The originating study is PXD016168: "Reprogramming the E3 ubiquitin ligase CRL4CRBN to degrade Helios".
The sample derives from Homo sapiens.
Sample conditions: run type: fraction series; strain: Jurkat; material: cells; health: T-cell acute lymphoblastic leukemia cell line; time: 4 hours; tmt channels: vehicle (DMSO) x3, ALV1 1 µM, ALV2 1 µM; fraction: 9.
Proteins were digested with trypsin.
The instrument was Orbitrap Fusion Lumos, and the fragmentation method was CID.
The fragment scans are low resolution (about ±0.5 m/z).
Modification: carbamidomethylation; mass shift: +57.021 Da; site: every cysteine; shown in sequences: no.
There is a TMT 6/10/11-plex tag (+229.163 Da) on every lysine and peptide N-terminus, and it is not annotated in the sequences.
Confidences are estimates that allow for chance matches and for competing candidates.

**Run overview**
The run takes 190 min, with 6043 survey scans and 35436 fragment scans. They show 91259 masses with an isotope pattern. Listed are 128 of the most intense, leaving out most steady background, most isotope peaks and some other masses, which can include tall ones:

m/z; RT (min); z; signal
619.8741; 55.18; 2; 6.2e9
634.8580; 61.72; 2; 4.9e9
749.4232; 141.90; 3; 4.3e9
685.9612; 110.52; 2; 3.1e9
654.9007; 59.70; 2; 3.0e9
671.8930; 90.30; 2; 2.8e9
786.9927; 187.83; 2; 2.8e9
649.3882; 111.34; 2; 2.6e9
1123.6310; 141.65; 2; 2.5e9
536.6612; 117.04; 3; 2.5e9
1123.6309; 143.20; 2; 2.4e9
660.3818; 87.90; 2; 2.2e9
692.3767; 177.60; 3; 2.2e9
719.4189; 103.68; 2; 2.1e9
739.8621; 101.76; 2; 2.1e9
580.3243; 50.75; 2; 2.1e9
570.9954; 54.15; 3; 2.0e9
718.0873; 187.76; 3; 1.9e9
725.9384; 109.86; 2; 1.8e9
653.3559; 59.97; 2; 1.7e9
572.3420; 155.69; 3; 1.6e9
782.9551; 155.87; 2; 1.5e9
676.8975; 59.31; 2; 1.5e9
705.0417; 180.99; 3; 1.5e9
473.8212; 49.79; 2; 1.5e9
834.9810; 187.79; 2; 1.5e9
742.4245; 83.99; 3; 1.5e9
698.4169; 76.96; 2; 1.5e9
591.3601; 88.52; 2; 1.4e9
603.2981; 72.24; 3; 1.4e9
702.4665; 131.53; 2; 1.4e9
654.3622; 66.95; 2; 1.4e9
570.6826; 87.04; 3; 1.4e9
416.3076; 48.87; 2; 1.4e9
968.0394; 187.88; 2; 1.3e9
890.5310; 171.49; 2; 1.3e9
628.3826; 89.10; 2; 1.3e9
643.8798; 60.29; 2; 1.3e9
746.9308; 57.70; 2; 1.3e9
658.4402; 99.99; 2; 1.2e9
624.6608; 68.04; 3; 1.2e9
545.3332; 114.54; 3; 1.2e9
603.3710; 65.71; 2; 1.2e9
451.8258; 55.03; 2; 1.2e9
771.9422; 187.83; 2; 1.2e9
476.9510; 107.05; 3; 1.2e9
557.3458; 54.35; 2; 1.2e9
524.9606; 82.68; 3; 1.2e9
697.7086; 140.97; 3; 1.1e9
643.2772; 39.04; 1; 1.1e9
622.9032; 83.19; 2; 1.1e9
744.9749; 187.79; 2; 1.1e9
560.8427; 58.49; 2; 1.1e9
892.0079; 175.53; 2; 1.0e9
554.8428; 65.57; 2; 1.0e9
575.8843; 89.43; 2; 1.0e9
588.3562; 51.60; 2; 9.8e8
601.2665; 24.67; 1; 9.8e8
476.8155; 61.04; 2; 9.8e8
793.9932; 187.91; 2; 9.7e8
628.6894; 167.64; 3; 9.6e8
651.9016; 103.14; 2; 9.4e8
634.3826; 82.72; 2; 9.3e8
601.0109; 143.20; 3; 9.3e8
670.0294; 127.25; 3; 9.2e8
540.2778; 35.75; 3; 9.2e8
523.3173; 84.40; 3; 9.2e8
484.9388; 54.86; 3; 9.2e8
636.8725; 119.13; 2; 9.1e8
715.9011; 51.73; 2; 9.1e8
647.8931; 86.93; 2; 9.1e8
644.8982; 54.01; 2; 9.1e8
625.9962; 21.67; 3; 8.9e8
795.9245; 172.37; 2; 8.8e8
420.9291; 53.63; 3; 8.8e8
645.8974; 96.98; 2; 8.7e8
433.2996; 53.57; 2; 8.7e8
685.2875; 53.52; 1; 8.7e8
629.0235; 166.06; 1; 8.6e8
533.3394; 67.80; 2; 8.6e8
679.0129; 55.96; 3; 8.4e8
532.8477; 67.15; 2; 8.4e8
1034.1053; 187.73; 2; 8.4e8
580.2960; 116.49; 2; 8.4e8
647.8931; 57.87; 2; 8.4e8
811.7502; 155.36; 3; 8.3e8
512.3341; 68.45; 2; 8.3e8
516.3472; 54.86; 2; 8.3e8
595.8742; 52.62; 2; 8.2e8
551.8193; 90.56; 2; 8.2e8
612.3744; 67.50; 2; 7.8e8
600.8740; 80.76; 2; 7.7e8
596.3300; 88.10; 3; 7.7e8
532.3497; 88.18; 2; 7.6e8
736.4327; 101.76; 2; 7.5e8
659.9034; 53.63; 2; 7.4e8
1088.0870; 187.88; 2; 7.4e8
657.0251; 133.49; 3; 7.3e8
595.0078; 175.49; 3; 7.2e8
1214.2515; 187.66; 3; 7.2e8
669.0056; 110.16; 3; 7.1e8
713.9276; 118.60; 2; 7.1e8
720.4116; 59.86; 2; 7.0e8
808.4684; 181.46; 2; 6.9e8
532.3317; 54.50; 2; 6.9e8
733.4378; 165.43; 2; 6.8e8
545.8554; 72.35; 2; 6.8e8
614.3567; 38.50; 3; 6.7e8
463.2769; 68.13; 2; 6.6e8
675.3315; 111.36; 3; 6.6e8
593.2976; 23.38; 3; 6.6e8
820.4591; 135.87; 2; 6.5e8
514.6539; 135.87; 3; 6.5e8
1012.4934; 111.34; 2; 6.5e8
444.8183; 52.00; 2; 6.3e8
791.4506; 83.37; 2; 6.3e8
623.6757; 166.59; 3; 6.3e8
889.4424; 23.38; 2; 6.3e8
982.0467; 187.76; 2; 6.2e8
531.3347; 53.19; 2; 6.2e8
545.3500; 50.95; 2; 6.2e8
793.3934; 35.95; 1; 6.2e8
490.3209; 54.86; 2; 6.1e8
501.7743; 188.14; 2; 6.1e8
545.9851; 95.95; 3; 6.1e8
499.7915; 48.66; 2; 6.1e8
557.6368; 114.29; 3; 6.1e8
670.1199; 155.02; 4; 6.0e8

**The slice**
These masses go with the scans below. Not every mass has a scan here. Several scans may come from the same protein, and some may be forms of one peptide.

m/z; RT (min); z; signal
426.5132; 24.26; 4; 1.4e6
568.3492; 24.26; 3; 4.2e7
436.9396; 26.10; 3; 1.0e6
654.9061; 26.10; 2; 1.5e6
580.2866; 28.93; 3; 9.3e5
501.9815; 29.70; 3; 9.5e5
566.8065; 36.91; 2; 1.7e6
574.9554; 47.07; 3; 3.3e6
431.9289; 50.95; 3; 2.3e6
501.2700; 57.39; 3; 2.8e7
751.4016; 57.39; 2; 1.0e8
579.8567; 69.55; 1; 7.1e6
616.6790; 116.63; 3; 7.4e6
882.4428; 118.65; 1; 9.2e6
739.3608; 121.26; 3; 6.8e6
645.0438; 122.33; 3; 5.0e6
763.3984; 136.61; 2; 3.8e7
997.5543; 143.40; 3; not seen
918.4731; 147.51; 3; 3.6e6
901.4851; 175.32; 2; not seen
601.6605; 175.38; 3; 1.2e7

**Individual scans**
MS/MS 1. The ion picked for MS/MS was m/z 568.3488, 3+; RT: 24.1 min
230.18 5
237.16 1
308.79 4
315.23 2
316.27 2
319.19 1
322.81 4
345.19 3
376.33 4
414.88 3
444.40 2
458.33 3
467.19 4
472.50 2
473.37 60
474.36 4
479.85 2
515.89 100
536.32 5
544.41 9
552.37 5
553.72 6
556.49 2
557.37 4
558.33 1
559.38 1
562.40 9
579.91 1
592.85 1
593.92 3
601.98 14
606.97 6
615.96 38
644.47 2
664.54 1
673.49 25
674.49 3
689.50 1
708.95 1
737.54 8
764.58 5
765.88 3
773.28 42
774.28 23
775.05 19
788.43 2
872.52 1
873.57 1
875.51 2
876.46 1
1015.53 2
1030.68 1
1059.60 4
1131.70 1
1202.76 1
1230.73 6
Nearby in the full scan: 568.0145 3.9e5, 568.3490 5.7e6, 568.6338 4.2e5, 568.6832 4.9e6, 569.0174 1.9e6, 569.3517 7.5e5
Marked peaks:
* 376.33 = y1
* 473.37 = y2
* 673.49 = y4
* 875.51 = y6
* 1059.60 = y8
* 644.47 = b2
* 322.81 = b2²⁺
* 414.88 = b4²⁺
* 458.33 = b5²⁺
* 515.89 = b6²⁺
* 1131.70 = b7
* 1230.73 = b8
* 615.96 = b8²⁺
* 557.37 = b7-H2O²⁺
* 606.97 = b8-H2O²⁺
* 562.40 = prec-H2O³⁺
* 474.36 = y2 isotope
* 674.49 = y4 isotope
* 876.46 = y6 isotope
Ranking:
  GKPSSDTVPK	confident, 99%
From: DNA topoisomerase 2-beta (TOP2B, Q02880)

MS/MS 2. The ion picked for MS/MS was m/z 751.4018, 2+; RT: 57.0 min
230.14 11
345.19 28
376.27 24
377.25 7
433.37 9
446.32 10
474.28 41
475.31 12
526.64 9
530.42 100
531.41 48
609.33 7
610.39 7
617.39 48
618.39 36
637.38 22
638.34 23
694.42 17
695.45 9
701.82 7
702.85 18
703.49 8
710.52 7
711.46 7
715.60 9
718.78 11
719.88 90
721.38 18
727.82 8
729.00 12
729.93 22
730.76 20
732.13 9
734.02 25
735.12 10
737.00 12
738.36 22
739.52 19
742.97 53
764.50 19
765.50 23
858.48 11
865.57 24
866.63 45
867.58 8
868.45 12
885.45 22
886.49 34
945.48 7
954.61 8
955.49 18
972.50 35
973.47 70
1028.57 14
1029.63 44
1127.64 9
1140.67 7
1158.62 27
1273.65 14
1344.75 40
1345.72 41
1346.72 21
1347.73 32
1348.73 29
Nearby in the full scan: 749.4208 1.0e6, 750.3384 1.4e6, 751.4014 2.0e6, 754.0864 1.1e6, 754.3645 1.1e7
Marked peaks:
* 376.27 = y1
* 433.37 = y2
* 530.42 = y3
* 617.39 = y4
* 764.50 = y5
* 865.57 = y6
* 1028.57 = y7
* 345.19 = b1
* 474.28 = b2
* 637.38 = b3
* 738.36 = b4
* 885.45 = b5
* 972.50 = b6
* 1140.67 = y8-NH3
* 446.32 = a2
* 609.33 = a3
* 710.52 = a4
* 377.25 = y1 isotope
* 475.31 = b2 isotope
Ranking:
  DEYTFSPGK	confident, 99%
From: DNA topoisomerase 2-beta (TOP2B, Q02880)

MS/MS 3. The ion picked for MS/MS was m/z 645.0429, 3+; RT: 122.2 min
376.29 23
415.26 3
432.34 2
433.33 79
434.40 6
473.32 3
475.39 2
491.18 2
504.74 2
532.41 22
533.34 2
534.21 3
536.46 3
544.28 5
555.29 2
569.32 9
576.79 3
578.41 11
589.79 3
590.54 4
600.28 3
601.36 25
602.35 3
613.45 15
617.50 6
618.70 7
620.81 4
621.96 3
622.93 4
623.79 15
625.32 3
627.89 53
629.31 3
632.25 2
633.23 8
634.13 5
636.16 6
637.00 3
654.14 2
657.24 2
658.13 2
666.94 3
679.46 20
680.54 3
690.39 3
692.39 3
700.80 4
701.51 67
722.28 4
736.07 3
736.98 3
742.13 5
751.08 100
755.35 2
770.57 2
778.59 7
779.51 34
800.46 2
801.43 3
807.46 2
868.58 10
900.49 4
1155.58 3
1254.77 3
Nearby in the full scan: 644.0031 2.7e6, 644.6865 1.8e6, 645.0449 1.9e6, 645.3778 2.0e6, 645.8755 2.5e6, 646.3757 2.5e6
Marked peaks:
* 376.29 = y1
* 433.33 = y2
* 532.41 = y3
* 679.46 = y4
* 778.59 = y5
* 666.94 = y11²⁺
* 473.32 = b3
* 601.36 = b4
* 755.35 = b6
* 868.58 = b7
* 1155.58 = b10
* 578.41 = b10²⁺
* 1254.77 = b11
* 627.89 = b11²⁺
* 701.51 = b12²⁺
* 751.08 = b13²⁺
* 779.51 = b14²⁺
* 569.32 = b10-H2O²⁺
* 434.40 = y2 isotope
* 602.35 = b4 isotope
* 680.54 = y4 isotope
Ranking:
  SGVQPGIGTEVFVGK	confident, 99%
From: Heterogeneous nuclear ribonucleoprotein R (HNRNPR, O43390)

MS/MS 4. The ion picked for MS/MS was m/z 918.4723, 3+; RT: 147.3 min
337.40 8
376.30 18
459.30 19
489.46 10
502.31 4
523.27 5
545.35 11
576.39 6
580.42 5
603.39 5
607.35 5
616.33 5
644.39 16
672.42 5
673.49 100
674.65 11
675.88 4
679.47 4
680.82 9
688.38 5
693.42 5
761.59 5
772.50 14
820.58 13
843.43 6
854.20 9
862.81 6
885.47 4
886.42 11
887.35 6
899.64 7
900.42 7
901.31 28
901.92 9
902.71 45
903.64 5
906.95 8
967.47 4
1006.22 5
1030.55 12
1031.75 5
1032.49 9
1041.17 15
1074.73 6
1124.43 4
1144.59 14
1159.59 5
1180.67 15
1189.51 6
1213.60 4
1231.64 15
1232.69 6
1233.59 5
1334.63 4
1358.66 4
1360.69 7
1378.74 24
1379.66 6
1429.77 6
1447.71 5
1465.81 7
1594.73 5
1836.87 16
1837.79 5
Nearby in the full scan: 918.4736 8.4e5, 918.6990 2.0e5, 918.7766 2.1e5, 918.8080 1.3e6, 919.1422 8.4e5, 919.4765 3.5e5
Marked peaks:
* 376.30 = y1
* 489.46 = y2
* 576.39 = y3
* 673.49 = y4
* 337.40 = y4²⁺
* 820.58 = y5
* 459.30 = y6²⁺
* 523.27 = y7²⁺
* 1159.59 = y8
* 580.42 = y8²⁺
* 688.38 = y10²⁺
* 545.35 = b3
* 644.39 = b4
* 772.50 = b5
* 1030.55 = b7
* 1144.59 = b8
* 1231.64 = b9
* 1378.74 = b10
* 1465.81 = b11
* 1594.73 = b12
* 1836.87 = b14
* 967.47 = b15²⁺
* 1041.17 = b16²⁺
* 899.64 = y6-H2O
* 679.47 = y10-H2O²⁺
* 1213.60 = b9-H2O
* 1360.69 = b10-H2O
* 680.82 = b10-H2O²⁺
* 1447.71 = b11-H2O
* 1180.67 = b19-H2O²⁺
* 674.65 = y4 isotope
* 1232.69 = b9 isotope
* 1379.66 = b10 isotope
* 1837.79 = b14 isotope
Ranking:
  ESVVQEENSFSENQPFPSLK	confident, 99%
From: Glycerophosphocholine phosphodiesterase GPCPD1 (GPCPD1, Q9NPB8)

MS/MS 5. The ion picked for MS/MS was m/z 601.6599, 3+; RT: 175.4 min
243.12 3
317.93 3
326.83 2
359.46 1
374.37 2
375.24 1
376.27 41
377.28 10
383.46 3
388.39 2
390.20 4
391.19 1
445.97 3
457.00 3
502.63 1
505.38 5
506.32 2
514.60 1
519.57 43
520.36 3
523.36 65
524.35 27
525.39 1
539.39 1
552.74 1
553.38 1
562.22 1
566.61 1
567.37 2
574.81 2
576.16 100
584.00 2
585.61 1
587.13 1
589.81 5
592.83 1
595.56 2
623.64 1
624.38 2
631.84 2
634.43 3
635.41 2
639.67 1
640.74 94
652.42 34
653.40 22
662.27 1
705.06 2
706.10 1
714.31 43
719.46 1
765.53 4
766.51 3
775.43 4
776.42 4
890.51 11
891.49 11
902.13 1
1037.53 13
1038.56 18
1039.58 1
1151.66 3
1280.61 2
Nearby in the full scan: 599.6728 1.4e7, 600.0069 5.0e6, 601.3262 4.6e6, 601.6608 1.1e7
Marked peaks:
* 376.27 = y1
* 523.36 = y2
* 652.42 = y3
* 326.83 = y3²⁺
* 765.53 = y4
* 383.46 = y4²⁺
* 457.00 = y5²⁺
* 775.43 = b5
* 890.51 = b6
* 445.97 = b6²⁺
* 1037.53 = b7
* 519.57 = b7²⁺
* 576.16 = b8²⁺
* 640.74 = b9²⁺
* 714.31 = b10²⁺
* 377.28 = y1 isotope
* 524.35 = y2 isotope
Ranking:
  SEDTIDFLEFK via the M+1 peak	confident, 99%
From: HEAT repeat-containing protein 6 (HEATR6, Q6AI08)

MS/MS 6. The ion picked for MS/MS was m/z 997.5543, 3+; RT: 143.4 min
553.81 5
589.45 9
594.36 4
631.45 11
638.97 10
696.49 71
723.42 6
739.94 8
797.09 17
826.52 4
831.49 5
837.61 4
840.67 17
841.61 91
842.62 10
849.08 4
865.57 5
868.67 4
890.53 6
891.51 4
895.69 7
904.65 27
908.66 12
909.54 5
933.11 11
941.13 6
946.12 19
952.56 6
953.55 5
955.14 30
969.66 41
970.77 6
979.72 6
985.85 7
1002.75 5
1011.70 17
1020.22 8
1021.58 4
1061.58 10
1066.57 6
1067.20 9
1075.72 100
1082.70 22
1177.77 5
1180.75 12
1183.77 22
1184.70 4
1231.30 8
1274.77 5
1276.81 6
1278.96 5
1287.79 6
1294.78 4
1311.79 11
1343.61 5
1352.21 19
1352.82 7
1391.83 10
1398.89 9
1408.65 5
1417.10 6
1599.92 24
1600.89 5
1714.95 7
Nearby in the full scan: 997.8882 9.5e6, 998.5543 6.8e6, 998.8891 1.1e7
Marked peaks:
* 631.45 = y5
* 841.61 = y7
* 969.66 = y8
* 1082.70 = y9
* 1183.77 = y10
* 1311.79 = y11
* 1398.89 = y12
* 1599.92 = y14
* 1714.95 = y15
* 1274.77 = y24²⁺
* 837.61 = b6
* 908.66 = b7
* 589.45 = b10²⁺
* 1276.81 = b11
* 638.97 = b11²⁺
* 1391.83 = b12
* 696.49 = b12²⁺
* 739.94 = b13²⁺
* 797.09 = b14²⁺
* 840.67 = b15²⁺
* 904.65 = b16²⁺
* 955.14 = b17²⁺
* 1011.70 = b18²⁺
* 1075.72 = b19²⁺
* 1180.75 = b21²⁺
* 1231.30 = b22²⁺
* 1287.79 = b23²⁺
* 1352.21 = b24²⁺
* 952.56 = y8-NH3
* 1294.78 = y11-NH3
* 849.08 = y15-H2O²⁺
* 890.53 = b7-H2O
* 831.49 = b15-H2O²⁺
* 946.12 = b17-H2O²⁺
* 1002.75 = b18-H2O²⁺
* 842.62 = y7 isotope
* 909.54 = b7 isotope
* 970.77 = y8 isotope
* 1184.70 = y10 isotope
* 1600.89 = y14 isotope
Ranking:
  GRPPSIAPTAVDSNSQTLQPITLELR	confident, 99%
From: PHD finger protein 20 (PHF20, Q9BVI0)

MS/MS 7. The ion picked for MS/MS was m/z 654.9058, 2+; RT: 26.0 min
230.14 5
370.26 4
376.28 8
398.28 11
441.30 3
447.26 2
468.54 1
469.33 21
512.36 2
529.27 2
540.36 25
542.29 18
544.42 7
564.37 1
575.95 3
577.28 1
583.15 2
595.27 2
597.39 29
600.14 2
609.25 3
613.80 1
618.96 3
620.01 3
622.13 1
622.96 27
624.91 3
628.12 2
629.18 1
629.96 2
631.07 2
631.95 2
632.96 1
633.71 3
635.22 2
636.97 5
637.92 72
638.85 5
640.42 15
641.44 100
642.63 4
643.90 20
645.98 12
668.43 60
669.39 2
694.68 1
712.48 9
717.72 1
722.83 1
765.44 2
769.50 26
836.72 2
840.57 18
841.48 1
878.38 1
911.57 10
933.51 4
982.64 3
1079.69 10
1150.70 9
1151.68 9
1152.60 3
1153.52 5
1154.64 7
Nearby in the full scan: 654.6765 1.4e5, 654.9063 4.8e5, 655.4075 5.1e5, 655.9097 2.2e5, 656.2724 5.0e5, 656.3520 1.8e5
Marked peaks:
* 376.28 = y1
* 544.42 = y3
* 641.44 = y4
* 712.48 = y5
* 769.50 = y6
* 840.57 = y7
* 911.57 = y8
* 982.64 = y9
* 398.28 = b2
* 469.33 = b3
* 540.36 = b4
* 597.39 = b5
* 668.43 = b6
* 765.44 = b7
* 933.51 = b9
* 370.26 = a2
* 441.30 = a3
* 512.36 = a4
* 640.42 = a6
* 645.98 = prec-H2O²⁺
* 642.63 = y4 isotope
* 669.39 = b6 isotope
* 841.48 = y7 isotope
Ranking:
  PAAAGAPPAK	confident, 99%
From: Myosin light chain 6B (MYL6B, P14649)

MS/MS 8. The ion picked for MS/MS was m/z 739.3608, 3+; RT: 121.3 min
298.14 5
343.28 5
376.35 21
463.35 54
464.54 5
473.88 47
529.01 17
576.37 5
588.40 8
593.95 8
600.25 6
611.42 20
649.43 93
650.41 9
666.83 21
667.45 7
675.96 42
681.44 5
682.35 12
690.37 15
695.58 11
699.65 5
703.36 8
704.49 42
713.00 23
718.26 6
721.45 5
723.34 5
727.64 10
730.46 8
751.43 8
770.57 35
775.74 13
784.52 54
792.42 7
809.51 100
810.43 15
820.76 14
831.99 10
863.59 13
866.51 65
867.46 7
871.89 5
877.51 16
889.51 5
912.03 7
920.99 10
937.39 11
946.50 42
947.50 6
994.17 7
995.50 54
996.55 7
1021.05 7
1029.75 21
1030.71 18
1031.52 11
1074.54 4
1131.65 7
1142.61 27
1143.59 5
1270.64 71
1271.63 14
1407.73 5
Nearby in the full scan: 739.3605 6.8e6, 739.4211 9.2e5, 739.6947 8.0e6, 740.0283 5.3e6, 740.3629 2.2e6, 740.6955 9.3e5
Marked peaks:
* 376.35 = y1
* 463.35 = y2
* 649.43 = y3
* 809.51 = y4
* 946.50 = y5
* 473.88 = y5²⁺
* 1074.54 = y6
* 611.42 = y7²⁺
* 675.96 = y8²⁺
* 871.89 = y11²⁺
* 937.39 = y12²⁺
* 343.28 = b1
* 588.40 = b3
* 751.43 = b4
* 866.51 = b5
* 995.50 = b6
* 1142.61 = b7
* 1270.64 = b8
* 1407.73 = b9
* 704.49 = b9²⁺
* 784.52 = b10²⁺
* 877.51 = b11²⁺
* 920.99 = b12²⁺
* 792.42 = y4-NH3
* 529.01 = y6-H2O²⁺
* 666.83 = y8-H2O²⁺
* 695.58 = b9-H2O²⁺
* 912.03 = b12-H2O²⁺
* 464.54 = y2 isotope
* 650.41 = y3 isotope
* 810.43 = y4 isotope
* 867.46 = b5 isotope
* 947.50 = y5 isotope
* 996.55 = b6 isotope
* 1143.59 = b7 isotope
* 1271.63 = b8 isotope
Ranking:
  IMNYDEFQHCWSK	confident, 99%
From: DNA dC->dU-editing enzyme APOBEC-3G (APOBEC3G, Q9HC16)

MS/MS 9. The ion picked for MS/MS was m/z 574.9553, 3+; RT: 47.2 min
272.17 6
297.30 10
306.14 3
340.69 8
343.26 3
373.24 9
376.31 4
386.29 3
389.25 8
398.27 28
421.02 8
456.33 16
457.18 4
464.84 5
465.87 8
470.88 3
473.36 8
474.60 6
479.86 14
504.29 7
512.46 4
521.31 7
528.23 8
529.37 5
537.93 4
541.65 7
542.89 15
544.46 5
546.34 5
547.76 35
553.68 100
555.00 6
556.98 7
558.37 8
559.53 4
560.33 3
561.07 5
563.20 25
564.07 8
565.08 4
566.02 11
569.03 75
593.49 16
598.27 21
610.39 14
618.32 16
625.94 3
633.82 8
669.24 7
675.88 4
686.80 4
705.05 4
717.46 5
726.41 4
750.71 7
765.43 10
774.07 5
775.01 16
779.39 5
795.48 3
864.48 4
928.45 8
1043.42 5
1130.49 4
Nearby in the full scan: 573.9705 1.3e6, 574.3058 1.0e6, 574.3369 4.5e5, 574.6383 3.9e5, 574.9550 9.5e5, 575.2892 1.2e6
Marked peaks:
* 272.17 = y2
* 373.24 = y3
* 504.29 = y4
* 618.32 = y5
* 765.43 = y6
* 928.45 = y7
* 464.84 = y7²⁺
* 1043.42 = y8
* 1130.49 = y9
* 566.02 = y9²⁺
* 343.26 = b1
* 456.33 = b2
* 593.49 = b3
* 297.30 = b3²⁺
* 795.48 = b5
* 398.27 = b5²⁺
* 479.86 = b6²⁺
* 553.68 = b7²⁺
* 610.39 = b8²⁺
* 675.88 = b9²⁺
* 726.41 = b10²⁺
* 775.01 = b11²⁺
* 569.03 = prec-H2O³⁺
* 457.18 = b2 isotope
Ranking:
  LLHSDYM(ox)NMTPR	confident, 99%
From: T-cell-specific surface glycoprotein CD28 (CD28, P10747)

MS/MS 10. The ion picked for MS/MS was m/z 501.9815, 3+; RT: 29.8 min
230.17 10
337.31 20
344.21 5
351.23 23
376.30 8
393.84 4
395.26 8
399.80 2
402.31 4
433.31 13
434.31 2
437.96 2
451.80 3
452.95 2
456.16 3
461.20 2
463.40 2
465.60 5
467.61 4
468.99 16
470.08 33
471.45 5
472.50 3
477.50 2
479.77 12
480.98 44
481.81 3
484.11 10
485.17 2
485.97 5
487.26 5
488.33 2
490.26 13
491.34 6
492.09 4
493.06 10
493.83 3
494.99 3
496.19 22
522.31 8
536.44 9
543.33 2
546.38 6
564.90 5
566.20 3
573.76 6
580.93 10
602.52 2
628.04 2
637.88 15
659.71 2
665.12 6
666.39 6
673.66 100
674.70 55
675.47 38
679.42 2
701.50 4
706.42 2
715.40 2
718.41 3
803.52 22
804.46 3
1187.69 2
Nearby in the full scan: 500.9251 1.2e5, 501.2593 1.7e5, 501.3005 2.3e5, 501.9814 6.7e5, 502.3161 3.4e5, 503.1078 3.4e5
Marked peaks:
* 376.30 = y1
* 433.31 = y2
* 546.38 = y3
* 706.42 = y4
* 803.52 = y5
* 402.31 = y5²⁺
* 580.93 = y6²⁺
* 344.21 = b1
* 701.50 = b2
* 351.23 = b2²⁺
* 479.77 = b4²⁺
* 536.44 = b5²⁺
* 564.90 = b6²⁺
* 673.66 = a2
* 496.19 = prec-H2O³⁺
* 434.31 = y2 isotope
* 804.46 = y5 isotope
Ranking:
  NKPCIGK	confident, 99%
From: Protein NPAT (NPAT, Q14207)

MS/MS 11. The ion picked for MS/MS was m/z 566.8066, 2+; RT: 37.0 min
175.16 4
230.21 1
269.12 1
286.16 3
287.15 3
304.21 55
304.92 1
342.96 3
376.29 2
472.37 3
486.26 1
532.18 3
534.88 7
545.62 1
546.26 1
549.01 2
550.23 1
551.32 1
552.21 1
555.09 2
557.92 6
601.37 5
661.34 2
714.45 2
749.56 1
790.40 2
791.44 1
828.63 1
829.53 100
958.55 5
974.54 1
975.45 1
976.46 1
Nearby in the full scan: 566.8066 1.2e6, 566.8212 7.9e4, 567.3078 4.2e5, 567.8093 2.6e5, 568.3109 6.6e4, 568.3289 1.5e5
Marked peaks:
* 175.16 = y1
* 304.21 = y2
* 532.18 = y4
* 790.40 = y6
* 472.37 = b2
* 601.37 = b3
* 714.45 = b4
* 829.53 = b5
* 958.55 = b6
* 286.16 = y2-H2O
* 287.15 = y2-NH3
* 557.92 = prec-H2O²⁺
* 791.44 = y6 isotope
Ranking:
  IEELDER	confident, 99%
From: Protein NPAT (NPAT, Q14207)

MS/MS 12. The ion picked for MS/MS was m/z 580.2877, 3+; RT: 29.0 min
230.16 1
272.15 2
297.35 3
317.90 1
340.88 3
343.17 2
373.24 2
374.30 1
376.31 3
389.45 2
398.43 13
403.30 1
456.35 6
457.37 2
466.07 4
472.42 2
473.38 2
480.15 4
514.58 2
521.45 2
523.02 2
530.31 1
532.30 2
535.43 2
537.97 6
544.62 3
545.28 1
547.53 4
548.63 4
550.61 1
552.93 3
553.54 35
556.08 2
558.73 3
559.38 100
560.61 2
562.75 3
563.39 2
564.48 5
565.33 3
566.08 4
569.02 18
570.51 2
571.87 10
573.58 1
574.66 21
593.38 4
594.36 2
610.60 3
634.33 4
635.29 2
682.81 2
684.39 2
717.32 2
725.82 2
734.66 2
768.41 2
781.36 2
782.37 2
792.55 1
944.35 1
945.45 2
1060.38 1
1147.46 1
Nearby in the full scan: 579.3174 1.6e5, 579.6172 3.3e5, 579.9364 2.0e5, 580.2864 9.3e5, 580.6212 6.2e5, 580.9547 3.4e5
Against scan 9, this peptide measures about 16.00 Da heavier. Recurring here: that scan's b2, b3, b3²⁺, b5²⁺, b7²⁺, b8²⁺, y2 and y3. Shifted by that mass: scan 9's y5 to 634.33, y6 to 781.36.
Marked peaks:
* 272.15 = y2
* 373.24 = y3
* 634.33 = y5
* 781.36 = y6
* 456.35 = b2
* 593.38 = b3
* 297.35 = b3²⁺
* 340.88 = b4²⁺
* 398.43 = b5²⁺
* 553.54 = b7²⁺
* 610.60 = b8²⁺
* 574.66 = prec-H2O³⁺
* 457.37 = b2 isotope
* 594.36 = b3 isotope
Ranking:
  LLHSDYM(ox)NM(ox)TPR	confident, 99%
From: T-cell-specific surface glycoprotein CD28 (CD28, P10747)

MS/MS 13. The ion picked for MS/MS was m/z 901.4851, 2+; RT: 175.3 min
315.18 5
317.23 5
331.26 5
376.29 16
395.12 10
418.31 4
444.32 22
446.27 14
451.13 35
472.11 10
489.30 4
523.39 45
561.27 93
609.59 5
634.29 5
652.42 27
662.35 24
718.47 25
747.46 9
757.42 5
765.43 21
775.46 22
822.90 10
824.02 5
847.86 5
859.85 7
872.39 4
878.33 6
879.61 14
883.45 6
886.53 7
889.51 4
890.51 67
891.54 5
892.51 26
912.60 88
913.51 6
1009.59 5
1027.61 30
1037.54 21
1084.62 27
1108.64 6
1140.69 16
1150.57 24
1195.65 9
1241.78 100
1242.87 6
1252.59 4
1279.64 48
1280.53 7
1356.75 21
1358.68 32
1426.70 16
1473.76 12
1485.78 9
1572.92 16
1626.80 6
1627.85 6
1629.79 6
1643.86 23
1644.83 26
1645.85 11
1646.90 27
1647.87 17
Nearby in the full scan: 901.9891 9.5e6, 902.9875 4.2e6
Marked peaks:
* 376.29 = y1
* 523.39 = y2
* 652.42 = y3
* 765.43 = y4
* 912.60 = y5
* 1027.61 = y6
* 1140.69 = y7
* 1241.78 = y8
* 1356.75 = y9
* 1485.78 = y10
* 317.23 = b1
* 446.27 = b2
* 561.27 = b3
* 662.35 = b4
* 775.46 = b5
* 890.51 = b6
* 1037.54 = b7
* 1150.57 = b8
* 1279.64 = b9
* 1426.70 = b10
* 757.42 = b5-H2O
* 872.39 = b6-H2O
* 418.31 = a2
* 747.46 = y4-H2O or a5
* 892.51 = prec-H2O²⁺
* 891.54 = b6 isotope
* 913.51 = y5 isotope
* 1242.87 = y8 isotope
* 1280.53 = b9 isotope
Ranking:
  SEDTIDFLEFK	confident, 99%
From: HEAT repeat-containing protein 6 (HEATR6, Q6AI08)

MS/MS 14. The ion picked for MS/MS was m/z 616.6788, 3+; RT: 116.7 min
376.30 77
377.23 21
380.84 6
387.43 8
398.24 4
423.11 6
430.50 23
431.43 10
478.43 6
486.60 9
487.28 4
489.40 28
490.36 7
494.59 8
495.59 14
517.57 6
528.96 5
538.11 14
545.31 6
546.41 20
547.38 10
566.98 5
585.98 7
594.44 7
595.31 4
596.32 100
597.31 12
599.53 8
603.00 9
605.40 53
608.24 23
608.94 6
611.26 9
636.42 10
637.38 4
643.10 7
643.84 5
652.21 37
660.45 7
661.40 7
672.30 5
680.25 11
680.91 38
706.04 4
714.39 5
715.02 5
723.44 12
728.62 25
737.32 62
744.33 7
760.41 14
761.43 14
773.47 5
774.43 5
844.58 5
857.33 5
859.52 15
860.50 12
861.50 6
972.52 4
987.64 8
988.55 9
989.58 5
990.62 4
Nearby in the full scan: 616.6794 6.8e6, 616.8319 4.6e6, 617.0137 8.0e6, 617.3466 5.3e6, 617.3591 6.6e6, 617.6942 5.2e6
Marked peaks:
* 376.30 = y1
* 489.40 = y2
* 546.41 = y3
* 660.45 = y4
* 495.59 = y7²⁺
* 594.44 = y9²⁺
* 661.40 = b3
* 760.41 = b4
* 859.52 = b5
* 987.64 = b6
* 538.11 = b7²⁺
* 652.21 = b9²⁺
* 680.25 = b10²⁺
* 737.32 = b11²⁺
* 377.23 = y1 isotope
* 490.36 = y2 isotope
Ranking:
  MWNVVQSNNGIK	confident, 99%
From: DDB1- and CUL4-associated factor 1 (DCAF1, Q9Y4B6)

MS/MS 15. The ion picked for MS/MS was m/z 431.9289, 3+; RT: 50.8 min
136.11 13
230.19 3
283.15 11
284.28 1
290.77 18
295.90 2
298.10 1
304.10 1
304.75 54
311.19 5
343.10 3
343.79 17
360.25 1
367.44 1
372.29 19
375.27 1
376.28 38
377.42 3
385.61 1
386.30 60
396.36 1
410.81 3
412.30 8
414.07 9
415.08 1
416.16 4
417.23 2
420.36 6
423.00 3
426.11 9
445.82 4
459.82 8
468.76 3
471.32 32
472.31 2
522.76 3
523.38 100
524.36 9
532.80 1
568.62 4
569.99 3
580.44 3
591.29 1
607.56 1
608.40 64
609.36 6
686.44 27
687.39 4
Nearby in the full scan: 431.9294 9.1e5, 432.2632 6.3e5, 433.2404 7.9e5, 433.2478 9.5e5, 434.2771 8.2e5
Marked peaks:
* 376.28 = y1
* 523.38 = y2
* 686.44 = y3
* 343.79 = y3²⁺
* 412.30 = y4²⁺
* 468.76 = y5²⁺
* 471.32 = b3
* 608.40 = b4
* 304.75 = b4²⁺
* 386.30 = b5²⁺
* 459.82 = b6²⁺
* 426.11 = prec-H2O³⁺
* 136.11 = immonium Y
* 377.42 = y1 isotope
* 472.31 = b3 isotope
* 524.36 = y2 isotope
* 609.36 = b4 isotope
* 687.39 = y3 isotope
Ranking:
  AGLHYFK	confident, 99%
From: Protein FAM135A (FAM135A, Q9P2D6)

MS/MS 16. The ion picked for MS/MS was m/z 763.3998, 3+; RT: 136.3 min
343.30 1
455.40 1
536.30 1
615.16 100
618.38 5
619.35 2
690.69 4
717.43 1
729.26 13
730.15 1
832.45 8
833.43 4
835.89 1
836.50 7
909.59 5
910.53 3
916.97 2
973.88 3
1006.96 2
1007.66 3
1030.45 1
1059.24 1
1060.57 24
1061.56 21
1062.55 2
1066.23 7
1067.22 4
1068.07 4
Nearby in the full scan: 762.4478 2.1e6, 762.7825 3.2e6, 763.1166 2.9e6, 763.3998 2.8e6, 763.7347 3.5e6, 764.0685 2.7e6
Marked peaks:
* 909.59 = y5
* 615.16 = y7²⁺
* 729.26 = y9²⁺
* 343.30 = b1
* 618.38 = b3
* 717.43 = b4
* 832.45 = b5
* 1060.57 = b7
* 690.69 = b9²⁺
* 619.35 = b3 isotope
* 833.43 = b5 isotope
* 910.53 = y5 isotope
Ranking:
  LCDVDIDYRPYLCK	confident, 99%
From: DNA repair protein XRCC2 (XRCC2, O43543)

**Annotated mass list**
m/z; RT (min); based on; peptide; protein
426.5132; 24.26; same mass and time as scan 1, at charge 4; GKPSSDTVPK; TOP2B
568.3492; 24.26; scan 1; GKPSSDTVPK; TOP2B
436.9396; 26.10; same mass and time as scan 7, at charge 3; PAAAGAPPAK; MYL6B
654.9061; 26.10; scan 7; PAAAGAPPAK; MYL6B
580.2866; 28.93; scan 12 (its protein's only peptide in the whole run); LLHSDYM(ox)NM(ox)TPR; CD28 (rests on one peptide)
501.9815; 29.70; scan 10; NKPCIGK; NPAT
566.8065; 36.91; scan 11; IEELDER; NPAT
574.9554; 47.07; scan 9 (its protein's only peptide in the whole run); LLHSDYM(ox)NMTPR; CD28 (rests on one peptide)
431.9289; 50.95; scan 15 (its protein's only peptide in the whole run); AGLHYFK; FAM135A (rests on one peptide)
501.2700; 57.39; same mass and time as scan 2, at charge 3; DEYTFSPGK; TOP2B
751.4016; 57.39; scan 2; DEYTFSPGK; TOP2B
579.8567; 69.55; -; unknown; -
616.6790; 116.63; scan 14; MWNVVQSNNGIK; DCAF1
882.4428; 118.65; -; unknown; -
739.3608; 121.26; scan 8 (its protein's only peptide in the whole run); IMNYDEFQHCWSK; APOBEC3G (rests on one peptide)
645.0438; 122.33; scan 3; SGVQPGIGTEVFVGK; HNRNPR
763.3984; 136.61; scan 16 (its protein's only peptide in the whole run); LCDVDIDYRPYLCK; XRCC2 (rests on one peptide)
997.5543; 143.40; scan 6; GRPPSIAPTAVDSNSQTLQPITLELR; PHF20
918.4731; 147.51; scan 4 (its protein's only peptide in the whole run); ESVVQEENSFSENQPFPSLK; GPCPD1 (rests on one peptide)
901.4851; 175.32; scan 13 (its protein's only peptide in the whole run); SEDTIDFLEFK; HEATR6 (rests on one peptide)
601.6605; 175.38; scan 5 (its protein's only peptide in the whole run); SEDTIDFLEFK via the M+1 peak; HEATR6 (rests on one peptide)

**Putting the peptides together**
- Scans 1 and 2: 2 peptides of DNA topoisomerase 2-beta (TOP2B, Q02880). These scans cover residues 1419-1427 and 1497-1506 of its 1626 residues.
- Scans 10 and 11: 2 peptides of Protein NPAT (NPAT, Q14207). These scans cover residues 999-1005 and 1372-1378 of its 1427 residues.